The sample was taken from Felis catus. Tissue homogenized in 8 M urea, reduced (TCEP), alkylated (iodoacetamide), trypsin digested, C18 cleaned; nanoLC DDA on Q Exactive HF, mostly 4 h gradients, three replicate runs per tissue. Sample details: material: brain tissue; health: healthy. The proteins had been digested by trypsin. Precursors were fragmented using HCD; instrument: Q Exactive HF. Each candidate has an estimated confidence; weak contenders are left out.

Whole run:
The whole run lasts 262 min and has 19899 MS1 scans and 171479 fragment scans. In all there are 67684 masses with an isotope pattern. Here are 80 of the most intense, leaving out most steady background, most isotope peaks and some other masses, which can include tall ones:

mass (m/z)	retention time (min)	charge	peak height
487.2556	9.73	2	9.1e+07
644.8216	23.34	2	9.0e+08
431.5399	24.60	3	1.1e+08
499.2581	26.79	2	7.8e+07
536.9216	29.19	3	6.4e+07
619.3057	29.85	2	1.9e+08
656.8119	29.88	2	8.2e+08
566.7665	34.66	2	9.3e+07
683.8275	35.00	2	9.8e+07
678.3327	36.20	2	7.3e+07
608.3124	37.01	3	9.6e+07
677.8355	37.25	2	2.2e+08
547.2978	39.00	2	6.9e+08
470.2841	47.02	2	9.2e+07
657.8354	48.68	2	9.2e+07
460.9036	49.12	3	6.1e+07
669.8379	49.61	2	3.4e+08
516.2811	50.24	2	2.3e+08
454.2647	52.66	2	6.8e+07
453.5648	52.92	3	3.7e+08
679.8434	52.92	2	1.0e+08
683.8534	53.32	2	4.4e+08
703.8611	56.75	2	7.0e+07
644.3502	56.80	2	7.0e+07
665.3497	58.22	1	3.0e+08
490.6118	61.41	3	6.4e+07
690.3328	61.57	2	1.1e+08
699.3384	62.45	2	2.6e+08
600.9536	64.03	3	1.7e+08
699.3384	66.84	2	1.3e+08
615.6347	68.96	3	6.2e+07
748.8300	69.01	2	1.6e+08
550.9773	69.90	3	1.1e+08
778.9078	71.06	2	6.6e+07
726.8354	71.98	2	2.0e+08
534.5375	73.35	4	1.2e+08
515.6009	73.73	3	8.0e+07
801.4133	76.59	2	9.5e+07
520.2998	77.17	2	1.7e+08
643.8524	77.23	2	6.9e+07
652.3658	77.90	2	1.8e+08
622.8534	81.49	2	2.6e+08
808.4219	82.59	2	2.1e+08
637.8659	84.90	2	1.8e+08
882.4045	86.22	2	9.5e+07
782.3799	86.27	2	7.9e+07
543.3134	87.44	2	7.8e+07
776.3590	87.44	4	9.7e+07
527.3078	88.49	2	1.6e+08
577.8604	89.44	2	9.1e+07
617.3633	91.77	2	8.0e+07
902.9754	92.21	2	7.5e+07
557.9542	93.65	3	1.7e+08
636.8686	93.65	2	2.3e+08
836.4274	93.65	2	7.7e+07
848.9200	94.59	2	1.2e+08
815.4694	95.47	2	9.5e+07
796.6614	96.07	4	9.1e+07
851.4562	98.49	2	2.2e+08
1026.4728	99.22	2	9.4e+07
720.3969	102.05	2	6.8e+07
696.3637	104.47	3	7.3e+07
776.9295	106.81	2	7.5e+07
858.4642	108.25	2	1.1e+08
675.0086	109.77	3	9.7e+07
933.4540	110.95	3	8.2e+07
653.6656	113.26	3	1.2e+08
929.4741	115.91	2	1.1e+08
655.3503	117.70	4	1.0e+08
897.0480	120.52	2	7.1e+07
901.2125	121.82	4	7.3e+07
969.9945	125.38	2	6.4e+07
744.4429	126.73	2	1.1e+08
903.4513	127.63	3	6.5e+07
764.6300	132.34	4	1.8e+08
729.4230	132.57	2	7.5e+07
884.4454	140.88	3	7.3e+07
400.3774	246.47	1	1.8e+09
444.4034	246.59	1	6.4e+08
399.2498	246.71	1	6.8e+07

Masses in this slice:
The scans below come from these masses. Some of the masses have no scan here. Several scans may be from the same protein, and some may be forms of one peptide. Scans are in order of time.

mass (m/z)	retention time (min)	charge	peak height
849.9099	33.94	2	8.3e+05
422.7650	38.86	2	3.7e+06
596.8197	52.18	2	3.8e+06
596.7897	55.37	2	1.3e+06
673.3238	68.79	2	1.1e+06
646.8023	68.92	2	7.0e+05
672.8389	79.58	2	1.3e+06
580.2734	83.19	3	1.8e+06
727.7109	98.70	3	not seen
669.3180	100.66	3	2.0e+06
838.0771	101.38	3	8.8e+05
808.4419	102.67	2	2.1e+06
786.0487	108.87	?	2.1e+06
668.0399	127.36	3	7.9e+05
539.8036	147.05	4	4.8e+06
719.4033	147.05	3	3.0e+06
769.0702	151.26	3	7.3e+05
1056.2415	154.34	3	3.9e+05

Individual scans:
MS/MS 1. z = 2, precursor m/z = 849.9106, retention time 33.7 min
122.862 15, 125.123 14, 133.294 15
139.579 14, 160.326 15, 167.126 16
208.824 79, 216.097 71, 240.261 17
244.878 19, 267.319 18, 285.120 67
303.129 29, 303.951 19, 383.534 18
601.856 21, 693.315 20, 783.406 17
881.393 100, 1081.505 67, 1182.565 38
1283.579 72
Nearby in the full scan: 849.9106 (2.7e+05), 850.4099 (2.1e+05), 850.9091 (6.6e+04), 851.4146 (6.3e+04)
Annotated peaks:
y6 693.315
y8 881.393
y10 1081.505
y11 1182.565
b2 216.097
b3 303.129
b3-H2O 285.120
Top candidate: SQSLTTSLSTSDTSQR
Reliability: very likely
Runners-up: none close

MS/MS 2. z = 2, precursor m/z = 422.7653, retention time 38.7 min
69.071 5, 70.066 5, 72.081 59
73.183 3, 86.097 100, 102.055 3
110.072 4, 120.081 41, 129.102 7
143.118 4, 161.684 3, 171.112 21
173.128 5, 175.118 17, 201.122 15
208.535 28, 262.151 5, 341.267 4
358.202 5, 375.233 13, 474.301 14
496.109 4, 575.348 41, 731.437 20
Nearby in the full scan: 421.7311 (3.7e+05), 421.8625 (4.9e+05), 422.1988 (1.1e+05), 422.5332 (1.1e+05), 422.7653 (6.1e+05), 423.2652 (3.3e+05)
Annotated peaks:
y1 175.118
y2 262.151
y3 375.233
y4 474.301
y5 575.348
y7 731.437
b2 171.112
y3-NH3 358.202
a2 143.118
internal VT-CO 173.128
internal VT 201.122
imm(V) 72.081
imm(L/I) 86.097
Top candidate: LGVTVLSR
Reliability: near certain
Runners-up: none close

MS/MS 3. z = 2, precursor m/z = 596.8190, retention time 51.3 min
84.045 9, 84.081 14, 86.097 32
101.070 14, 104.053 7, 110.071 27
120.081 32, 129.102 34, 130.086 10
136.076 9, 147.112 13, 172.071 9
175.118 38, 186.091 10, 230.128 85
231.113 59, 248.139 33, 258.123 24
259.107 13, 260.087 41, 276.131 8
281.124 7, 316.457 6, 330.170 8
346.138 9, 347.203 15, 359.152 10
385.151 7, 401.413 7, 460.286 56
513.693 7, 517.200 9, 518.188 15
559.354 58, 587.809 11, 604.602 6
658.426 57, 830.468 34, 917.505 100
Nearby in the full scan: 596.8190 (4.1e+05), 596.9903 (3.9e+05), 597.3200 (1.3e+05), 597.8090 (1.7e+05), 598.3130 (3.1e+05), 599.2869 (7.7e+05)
Annotated peaks:
y1 175.118
y3 347.203
y4 460.286
y5 559.354
y6 658.426
y8 830.468
y9 917.505
b2 276.131
b2-H2O 258.123
b2-NH3 259.107
b3-NH3 346.138
b5-H2O 517.200
b5-NH3 518.188
a1 101.070
a2 248.139
precursor-H2O^2+ 587.809
internal SGD 260.087
internal SGDV 359.152
imm(Q-NH3) 84.045
imm(L/I) 86.097
imm(F) 120.081
Top candidate: QFSGDVVLTAR
Reliability: near certain
Runners-up: none close

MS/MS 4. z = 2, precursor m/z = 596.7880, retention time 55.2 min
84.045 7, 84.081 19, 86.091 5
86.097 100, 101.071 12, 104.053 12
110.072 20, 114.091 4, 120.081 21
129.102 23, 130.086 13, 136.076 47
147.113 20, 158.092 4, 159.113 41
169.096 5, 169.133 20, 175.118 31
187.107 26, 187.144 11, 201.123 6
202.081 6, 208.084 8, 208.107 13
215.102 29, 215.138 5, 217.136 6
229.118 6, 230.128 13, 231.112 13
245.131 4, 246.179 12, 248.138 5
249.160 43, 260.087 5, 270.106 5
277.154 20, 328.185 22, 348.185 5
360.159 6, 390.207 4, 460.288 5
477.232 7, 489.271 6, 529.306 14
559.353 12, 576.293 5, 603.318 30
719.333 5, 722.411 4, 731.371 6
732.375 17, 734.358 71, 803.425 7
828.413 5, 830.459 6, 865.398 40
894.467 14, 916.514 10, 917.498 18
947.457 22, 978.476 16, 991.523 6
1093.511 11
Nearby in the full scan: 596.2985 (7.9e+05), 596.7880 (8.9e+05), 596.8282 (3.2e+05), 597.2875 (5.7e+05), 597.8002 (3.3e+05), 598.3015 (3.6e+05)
Annotated peaks:
y1 175.118
y3 390.207
y4 489.271
y5 603.318
y6 734.358
y7 865.398
y8 978.476
y9 1093.511
b2 215.102
b3 328.185
y1-NH3 158.092
a2 187.107
internal DLM 360.159
imm(L/I) 86.097
imm(M) 104.053
Top candidate: VDLMMNVNTR
Reliability: near certain
Runners-up: none close

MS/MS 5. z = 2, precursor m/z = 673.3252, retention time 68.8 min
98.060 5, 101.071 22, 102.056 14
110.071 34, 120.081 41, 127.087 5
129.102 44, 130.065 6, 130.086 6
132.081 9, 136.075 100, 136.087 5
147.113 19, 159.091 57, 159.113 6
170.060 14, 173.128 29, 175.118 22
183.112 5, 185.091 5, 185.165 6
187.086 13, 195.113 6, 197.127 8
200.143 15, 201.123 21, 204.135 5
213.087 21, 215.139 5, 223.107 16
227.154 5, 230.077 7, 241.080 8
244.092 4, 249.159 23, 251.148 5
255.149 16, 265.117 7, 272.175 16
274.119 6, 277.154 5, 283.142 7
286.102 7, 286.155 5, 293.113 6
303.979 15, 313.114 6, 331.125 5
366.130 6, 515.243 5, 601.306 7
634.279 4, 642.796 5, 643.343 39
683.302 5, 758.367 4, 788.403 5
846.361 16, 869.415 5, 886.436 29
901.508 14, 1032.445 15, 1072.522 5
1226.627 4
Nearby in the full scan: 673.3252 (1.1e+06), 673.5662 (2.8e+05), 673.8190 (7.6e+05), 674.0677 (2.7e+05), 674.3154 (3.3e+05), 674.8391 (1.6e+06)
Annotated peaks:
y1 175.118
y5 683.302
y6 846.361
y7 1032.445
b2 215.139
y2-H2O 286.155
b2-H2O 197.127
imm(E) 102.056
imm(Y) 136.075
imm(W) 159.091
Top candidate: LTVWYYSEER
Reliability: near certain
Runners-up: none close

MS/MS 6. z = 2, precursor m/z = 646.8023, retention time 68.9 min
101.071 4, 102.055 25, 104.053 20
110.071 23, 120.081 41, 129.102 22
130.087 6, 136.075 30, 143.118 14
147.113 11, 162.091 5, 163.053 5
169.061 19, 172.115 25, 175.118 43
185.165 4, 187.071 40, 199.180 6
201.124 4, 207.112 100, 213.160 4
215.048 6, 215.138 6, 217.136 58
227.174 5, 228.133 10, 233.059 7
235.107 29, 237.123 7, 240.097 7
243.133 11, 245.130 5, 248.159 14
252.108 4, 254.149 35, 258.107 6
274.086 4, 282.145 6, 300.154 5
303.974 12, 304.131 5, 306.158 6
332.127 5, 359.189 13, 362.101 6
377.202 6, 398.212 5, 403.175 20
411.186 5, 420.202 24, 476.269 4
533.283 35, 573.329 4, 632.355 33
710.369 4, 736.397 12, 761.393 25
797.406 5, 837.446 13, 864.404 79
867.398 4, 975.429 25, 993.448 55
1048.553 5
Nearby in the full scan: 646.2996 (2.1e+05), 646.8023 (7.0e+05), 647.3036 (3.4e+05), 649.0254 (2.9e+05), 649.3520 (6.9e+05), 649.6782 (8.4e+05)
Annotated peaks:
y1 175.118
y2 306.158
y3 420.202
y4 533.283
y5 632.355
y6 761.393
y7 864.404
y8 993.448
b2 187.071
b3 300.154
y3-NH3 403.175
y8-H2O 975.429
b2-H2O 169.061
b3-H2O 282.145
b4-H2O 411.186
a1 102.055
internal VI-CO 185.165
internal VI 213.160
internal EC-H2O 215.048
internal IE-CO 215.138
internal IN 228.133
internal EC 233.059
internal IE 243.133
internal CEV 332.127
internal ECE 362.101
imm(M) 104.053
Top candidate: EGIECEVINMR
Reliability: near certain
Runners-up: none close

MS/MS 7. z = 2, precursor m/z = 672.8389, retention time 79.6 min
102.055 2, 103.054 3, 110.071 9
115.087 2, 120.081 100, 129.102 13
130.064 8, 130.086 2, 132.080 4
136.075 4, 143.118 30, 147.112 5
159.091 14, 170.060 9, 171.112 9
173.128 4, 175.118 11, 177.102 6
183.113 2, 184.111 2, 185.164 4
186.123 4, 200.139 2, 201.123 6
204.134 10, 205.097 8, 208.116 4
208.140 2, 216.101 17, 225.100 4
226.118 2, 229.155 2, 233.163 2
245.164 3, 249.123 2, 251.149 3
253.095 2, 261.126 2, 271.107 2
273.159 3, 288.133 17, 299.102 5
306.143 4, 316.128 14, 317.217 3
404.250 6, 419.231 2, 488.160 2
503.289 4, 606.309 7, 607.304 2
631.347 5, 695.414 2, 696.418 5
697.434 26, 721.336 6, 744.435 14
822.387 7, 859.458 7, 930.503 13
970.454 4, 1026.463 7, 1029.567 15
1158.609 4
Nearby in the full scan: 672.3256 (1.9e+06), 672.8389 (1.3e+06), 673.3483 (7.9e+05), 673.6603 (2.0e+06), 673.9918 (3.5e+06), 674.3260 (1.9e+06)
Annotated peaks:
y1 175.118
y4 503.289
y5 631.347
y6 744.435
y7 859.458
y8 930.503
y9 1029.567
y10 1158.609
b2 316.128
a2 288.133
imm(E) 102.055
imm(W) 159.091
Top candidate: WEVADLQSQLR
Reliability: very likely
Runners-up: none close
Probable co-eluting peptide: GIFGFTDSDSIGK (2+, m/z 672.32): y1 147.112, b2 171.112, y2 204.134, y3 317.217, y4 404.250, y6 606.309, y7 721.336, y8 822.387

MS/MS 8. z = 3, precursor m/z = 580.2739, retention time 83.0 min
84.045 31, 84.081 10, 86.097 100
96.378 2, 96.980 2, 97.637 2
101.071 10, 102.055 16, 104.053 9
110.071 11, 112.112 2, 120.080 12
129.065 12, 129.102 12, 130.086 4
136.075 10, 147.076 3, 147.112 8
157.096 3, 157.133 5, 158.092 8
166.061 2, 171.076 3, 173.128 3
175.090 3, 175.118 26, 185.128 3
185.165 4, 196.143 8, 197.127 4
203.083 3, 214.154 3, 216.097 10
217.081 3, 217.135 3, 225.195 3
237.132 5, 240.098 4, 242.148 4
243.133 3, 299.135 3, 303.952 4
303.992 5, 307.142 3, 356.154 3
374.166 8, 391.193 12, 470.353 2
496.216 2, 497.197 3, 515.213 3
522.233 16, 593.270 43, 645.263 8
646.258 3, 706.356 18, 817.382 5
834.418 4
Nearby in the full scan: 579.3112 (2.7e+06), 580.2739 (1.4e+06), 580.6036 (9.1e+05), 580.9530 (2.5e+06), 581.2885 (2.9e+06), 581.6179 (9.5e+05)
Annotated peaks:
y1 175.118
y3 391.193
y4 522.233
y5 593.270
y6 706.356
y7 834.418
b2 216.097
b4 374.166
y1-NH3 158.092
y7-NH3 817.382
b3-H2O 299.135
b4-H2O 356.154
b6-NH3 515.213
b7-H2O 645.263
internal IA-CO 157.133
internal AM-CO 175.090
internal IA 185.128
internal AM 203.083
internal QI-CO 214.154
internal SE 217.081
internal QI 242.148
internal LE 243.133
imm(E-H2O) 84.045
imm(L/I) 86.097
imm(Q) 101.071
imm(E) 102.055
imm(M) 104.053
Top candidate: TNTGSAMLEQIAMSER
Reliability: near certain
Runners-up: none close

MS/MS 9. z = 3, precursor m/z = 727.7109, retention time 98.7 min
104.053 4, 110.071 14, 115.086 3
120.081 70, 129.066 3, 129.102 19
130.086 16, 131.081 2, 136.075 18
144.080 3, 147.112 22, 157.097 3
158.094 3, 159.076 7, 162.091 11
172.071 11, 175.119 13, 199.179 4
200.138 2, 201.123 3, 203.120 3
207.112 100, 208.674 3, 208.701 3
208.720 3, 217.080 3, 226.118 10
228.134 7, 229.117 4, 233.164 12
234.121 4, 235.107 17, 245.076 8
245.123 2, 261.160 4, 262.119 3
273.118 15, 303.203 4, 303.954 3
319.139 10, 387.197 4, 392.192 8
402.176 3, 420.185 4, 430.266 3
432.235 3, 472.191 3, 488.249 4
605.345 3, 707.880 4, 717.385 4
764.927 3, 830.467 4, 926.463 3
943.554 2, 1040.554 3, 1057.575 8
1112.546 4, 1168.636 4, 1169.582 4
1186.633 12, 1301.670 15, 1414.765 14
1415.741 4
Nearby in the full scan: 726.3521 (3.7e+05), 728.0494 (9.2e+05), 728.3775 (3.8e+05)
Annotated peaks:
y1 147.112
y3 303.203
y6 717.385
y7 830.467
y8 943.554
y10 1186.633
y11 1301.670
y12 1414.765
y12^2+ 707.880
b2 235.107
y1-H2O 129.102
y1-NH3 130.086
y9-NH3 1040.554
y10-H2O 1168.636
a2 207.112
internal TG-CO 131.081
internal GV 157.097
internal TG 159.076
internal GN 172.071
internal NI-CO 200.138
internal ID-CO 201.123
internal DE-CO 217.080
internal NI 228.134
internal ID 229.117
internal FI-CO 233.164
internal NF-CO 234.121
internal DE 245.076
internal FI 261.160
internal NF 262.119
internal TGN 273.118
internal GNF 319.139
internal FTGN 420.185
imm(F) 120.081
Top candidate: SFTGNFIIDENILREEGVK
Reliability: near certain
Runners-up: none close

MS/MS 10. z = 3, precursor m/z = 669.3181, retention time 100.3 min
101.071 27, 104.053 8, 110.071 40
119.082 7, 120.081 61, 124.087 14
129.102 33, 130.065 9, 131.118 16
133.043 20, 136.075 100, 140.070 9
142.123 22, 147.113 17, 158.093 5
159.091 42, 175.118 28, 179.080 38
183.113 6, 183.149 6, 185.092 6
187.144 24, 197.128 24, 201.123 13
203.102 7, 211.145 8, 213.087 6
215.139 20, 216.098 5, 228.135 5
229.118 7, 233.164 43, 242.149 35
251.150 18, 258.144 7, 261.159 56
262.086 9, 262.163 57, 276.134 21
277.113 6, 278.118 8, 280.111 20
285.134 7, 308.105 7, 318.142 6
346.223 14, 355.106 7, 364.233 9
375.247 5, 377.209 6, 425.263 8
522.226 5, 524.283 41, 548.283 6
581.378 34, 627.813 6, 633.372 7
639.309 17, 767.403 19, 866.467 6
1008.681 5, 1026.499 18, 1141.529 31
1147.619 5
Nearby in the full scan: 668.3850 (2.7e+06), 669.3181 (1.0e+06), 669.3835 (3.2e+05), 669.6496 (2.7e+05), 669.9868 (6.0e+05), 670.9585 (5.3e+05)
Annotated peaks:
y1 175.118
y3 377.209
y4 524.283
y5 639.309
y6 767.403
y7 866.467
y8 1026.499
y9 1141.529
y10^2+ 627.813
b2 215.139
y1-NH3 158.093
b2-H2O 197.128
a2 187.144
imm(F) 120.081
imm(C(cam)) 133.043
Top candidate: LTETC(cam)FLDC(cam)VKDFTTR
Reliability: near certain
Runners-up: none close

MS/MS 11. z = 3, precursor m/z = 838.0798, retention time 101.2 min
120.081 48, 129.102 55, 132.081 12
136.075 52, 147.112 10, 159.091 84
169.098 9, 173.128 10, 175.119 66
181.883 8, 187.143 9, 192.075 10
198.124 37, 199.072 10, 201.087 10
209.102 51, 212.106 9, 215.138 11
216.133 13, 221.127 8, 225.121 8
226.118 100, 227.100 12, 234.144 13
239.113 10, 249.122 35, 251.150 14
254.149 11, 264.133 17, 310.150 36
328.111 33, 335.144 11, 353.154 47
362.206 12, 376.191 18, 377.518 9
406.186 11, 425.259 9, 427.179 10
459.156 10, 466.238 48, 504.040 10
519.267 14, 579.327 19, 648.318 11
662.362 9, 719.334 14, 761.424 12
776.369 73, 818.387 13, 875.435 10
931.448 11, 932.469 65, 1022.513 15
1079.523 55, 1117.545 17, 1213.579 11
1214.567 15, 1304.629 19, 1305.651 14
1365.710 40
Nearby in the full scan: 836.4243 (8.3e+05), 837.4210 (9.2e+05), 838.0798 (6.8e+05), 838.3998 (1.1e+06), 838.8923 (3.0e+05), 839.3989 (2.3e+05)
Annotated peaks:
y1 175.119
y3 406.186
y4 519.267
y5 648.318
y7 776.369
y8 875.435
y9 932.469
y10 1079.523
y12 1304.629
b3 353.154
b4 466.238
b5 579.327
b10 1022.513
b12 1305.651
b2-NH3 199.072
b3-H2O 335.144
b6-H2O 662.362
b7-H2O 761.424
internal IT-CO 187.143
internal PQ-CO 198.124
internal AE 201.087
internal IT 215.138
internal PQ 226.118
internal HL 251.150
imm(F) 120.081
imm(W) 159.091
Top candidate: TNHLITVEGGWPQFGVGAEIC(cam)AR
Reliability: near certain
Runners-up: none close

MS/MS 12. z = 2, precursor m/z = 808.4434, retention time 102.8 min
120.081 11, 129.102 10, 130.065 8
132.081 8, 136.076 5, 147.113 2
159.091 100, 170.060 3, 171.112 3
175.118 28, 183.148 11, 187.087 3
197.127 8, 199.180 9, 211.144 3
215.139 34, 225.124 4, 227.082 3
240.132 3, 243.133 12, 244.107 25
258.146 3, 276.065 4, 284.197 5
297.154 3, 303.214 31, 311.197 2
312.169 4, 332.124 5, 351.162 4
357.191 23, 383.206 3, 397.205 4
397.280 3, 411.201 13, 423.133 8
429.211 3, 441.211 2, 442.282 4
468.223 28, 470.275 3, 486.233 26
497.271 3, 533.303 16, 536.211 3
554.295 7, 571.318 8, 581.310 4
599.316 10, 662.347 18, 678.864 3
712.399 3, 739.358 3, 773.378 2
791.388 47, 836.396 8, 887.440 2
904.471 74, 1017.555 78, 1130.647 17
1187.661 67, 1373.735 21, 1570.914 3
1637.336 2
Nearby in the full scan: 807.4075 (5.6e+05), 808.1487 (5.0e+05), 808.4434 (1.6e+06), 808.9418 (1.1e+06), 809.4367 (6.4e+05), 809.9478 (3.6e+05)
Annotated peaks:
y1 175.118
y2 303.214
y4 533.303
y5 662.347
y6 791.388
y7 904.471
y8 1017.555
y9 1130.647
y10 1187.661
y11 1373.735
b2 243.133
b3 429.211
b4 486.233
b5 599.316
b6 712.399
y6-H2O 773.378
y7-NH3 887.440
y11-NH3^2+ 678.864
b2-H2O 225.124
b3-H2O 411.201
b4-H2O 468.223
b5-H2O 581.310
a2 215.139
a5 571.318
internal GL 171.112
internal EK-H2O 240.132
internal WG 244.107
internal EK 258.146
internal GLL 284.197
internal LWG 357.191
internal GLLI 397.280
internal LWGL 470.275
imm(W) 159.091
Top candidate: ELWGLLIEETEKR
Reliability: near certain
Runners-up: none close

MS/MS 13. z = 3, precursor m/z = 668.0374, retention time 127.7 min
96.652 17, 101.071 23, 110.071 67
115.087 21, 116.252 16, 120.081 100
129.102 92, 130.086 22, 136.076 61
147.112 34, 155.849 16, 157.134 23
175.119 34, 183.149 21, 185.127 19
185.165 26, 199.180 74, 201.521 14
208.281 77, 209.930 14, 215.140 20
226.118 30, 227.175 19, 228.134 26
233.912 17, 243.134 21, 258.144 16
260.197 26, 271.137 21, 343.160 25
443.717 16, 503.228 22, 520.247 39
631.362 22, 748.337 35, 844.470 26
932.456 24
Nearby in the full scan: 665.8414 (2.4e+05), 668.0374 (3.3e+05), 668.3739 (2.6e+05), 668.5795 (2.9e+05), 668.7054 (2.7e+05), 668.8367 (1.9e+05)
Annotated peaks:
y1 147.112
y2 260.197
y5 631.362
y7 844.470
b4 520.247
b6 748.337
b8 932.456
y1-H2O 129.102
y1-NH3 130.086
b4-NH3 503.228
internal NVE 343.160
imm(Y) 136.076
Top candidate: KYNNPMIALLNVELELK
Reliability: very likely
Runners-up: none close

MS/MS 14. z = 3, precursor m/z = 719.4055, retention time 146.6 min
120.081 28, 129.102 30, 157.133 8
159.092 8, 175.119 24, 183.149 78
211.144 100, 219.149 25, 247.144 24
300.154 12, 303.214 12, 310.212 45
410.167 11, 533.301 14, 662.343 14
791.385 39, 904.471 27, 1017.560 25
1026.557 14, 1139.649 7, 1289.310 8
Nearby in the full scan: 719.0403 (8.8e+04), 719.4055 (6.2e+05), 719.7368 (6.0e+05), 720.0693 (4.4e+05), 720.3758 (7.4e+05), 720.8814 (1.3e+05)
Compared with scan 12, this peptide measures about 540.32 Da heavier. The peaks in common include scan 12's y1, y2, y4, y5, y6, y7 and y8. Moved by the same mass: scan 12's b4 to 1026.557 (b9 here), b5 to 1139.649 (b10 here).
Annotated peaks:
y1 175.119
y2 303.214
y4 533.301
y5 662.343
y6 791.385
y7 904.471
y8 1017.560
b3 300.154
b9 1026.557
b10 1139.649
a2 157.133
imm(W) 159.092
Top candidate: LADLKELWGLLIEETEKR
Reliability: near certain
Runners-up: none close

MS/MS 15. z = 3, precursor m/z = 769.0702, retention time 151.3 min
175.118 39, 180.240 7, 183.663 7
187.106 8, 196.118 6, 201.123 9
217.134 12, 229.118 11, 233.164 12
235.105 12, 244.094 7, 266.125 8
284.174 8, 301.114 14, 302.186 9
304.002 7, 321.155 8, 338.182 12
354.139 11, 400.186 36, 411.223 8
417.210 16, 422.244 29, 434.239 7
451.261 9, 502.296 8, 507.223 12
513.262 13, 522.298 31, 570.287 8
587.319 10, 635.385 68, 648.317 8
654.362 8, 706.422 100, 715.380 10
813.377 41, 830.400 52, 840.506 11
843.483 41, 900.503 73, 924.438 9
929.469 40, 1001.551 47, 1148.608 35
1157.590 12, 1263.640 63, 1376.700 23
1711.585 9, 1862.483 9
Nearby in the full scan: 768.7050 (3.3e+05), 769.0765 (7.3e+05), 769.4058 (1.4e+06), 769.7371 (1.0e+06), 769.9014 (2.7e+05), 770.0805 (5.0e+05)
Annotated peaks:
y1 175.118
y2 338.182
y3 451.261
y4 522.298
y5 635.385
y6 706.422
y7 843.483
y7^2+ 422.244
y8 900.503
y9 1001.551
y10 1148.608
y11 1263.640
b2 302.186
b3 417.210
b5 587.319
b6 715.380
b7 830.400
b8 929.469
b10 1157.590
y2-NH3 321.155
y3-NH3 434.239
b2-H2O 284.174
b3-NH3 400.186
b4-NH3 513.262
b5-NH3 570.287
b7-NH3 813.377
internal DL-CO 201.123
internal DL 229.118
internal QD 244.094
internal GHA 266.125
internal GQD 301.114
Top candidate: (+26)-KFDLGQDVIDFTGHALALYR
Reliability: very likely
Runners-up: none close

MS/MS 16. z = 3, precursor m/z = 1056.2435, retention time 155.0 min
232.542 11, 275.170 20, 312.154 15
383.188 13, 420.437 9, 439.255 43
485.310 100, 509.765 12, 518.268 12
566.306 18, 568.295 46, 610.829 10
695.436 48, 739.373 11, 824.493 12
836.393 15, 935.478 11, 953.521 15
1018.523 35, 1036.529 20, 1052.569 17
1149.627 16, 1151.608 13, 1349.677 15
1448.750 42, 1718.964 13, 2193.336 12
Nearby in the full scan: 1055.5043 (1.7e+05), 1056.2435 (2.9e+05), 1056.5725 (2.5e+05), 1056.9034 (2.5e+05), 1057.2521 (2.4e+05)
Annotated peaks:
y3 275.170
y5 485.310
y7 695.436
y8 824.493
y9 953.521
y16 1718.964
b10 935.478
b11 1036.529
b12 1149.627
b14 1349.677
b15 1448.750
b11-H2O 1018.523
internal TPPS 383.188
internal EVPL 439.255
internal PLLDE 568.295
Top candidate: VPTPPSGAEVTLAEVPLLDEVVEEPLPLAGK
Reliability: very likely
Runners-up: none close

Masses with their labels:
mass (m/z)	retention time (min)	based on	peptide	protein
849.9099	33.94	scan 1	SQSLTTSLSTSDTSQR	SYN3
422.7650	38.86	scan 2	LGVTVLSR	a variant or close relative of Carbonyl reductase (NADPH) (A0ABI8AGH8)
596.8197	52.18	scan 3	QFSGDVVLTAR	Carbonyl reductase (NADPH) (A0ABI8AGH8)
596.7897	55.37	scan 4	VDLMMNVNTR	HSDL2
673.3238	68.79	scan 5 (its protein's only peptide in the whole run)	LTVWYYSEER	ESYT1 (rests on one peptide)
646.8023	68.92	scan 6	EGIECEVINMR	PDHB
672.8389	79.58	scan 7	WEVADLQSQLR	UQCRC2
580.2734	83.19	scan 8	TNTGSAMLEQIAMSER	SYN2
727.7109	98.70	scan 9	SFTGNFIIDENILREEGVK	HSDL2
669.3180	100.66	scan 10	LTETC(cam)FLDC(cam)VKDFTTR	Tim10-like domain-containing protein (A0ABI7XZQ9)
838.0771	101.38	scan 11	TNHLITVEGGWPQFGVGAEIC(cam)AR	PDHB
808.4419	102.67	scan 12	ELWGLLIEETEKR	SPTBN1
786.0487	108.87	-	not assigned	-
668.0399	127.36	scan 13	KYNNPMIALLNVELELK	CCT7
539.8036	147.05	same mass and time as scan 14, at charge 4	LADLKELWGLLIEETEKR	SPTBN1
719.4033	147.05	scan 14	LADLKELWGLLIEETEKR	SPTBN1
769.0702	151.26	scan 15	(+26)-KFDLGQDVIDFTGHALALYR	GDI2
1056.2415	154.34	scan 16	VPTPPSGAEVTLAEVPLLDEVVEEPLPLAGK	DBN1

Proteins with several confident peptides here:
- Scans 2 and 3: 2 peptides of Carbonyl reductase (NADPH) (A0ABI8AGH8) or of its close relatives.
- Scans 4 and 9: 2 peptides of Hydroxysteroid dehydrogenase-like protein 2 (HSDL2, A0ABI7WWQ2). These scans cover residues 120-129 and 239-257 of its 420 residues.
- Scans 6 and 11: 2 peptides of Pyruvate dehydrogenase E1 component subunit beta (PDHB, A0ABI7YSZ8). These scans cover residues 259-269 and 286-308 of its 359 residues.
- Scans 12 and 14: 2 peptides of Spectrin beta chain (SPTBN1, A0ABI7VRP5). These scans cover residues 1554-1571 of its 2351 residues.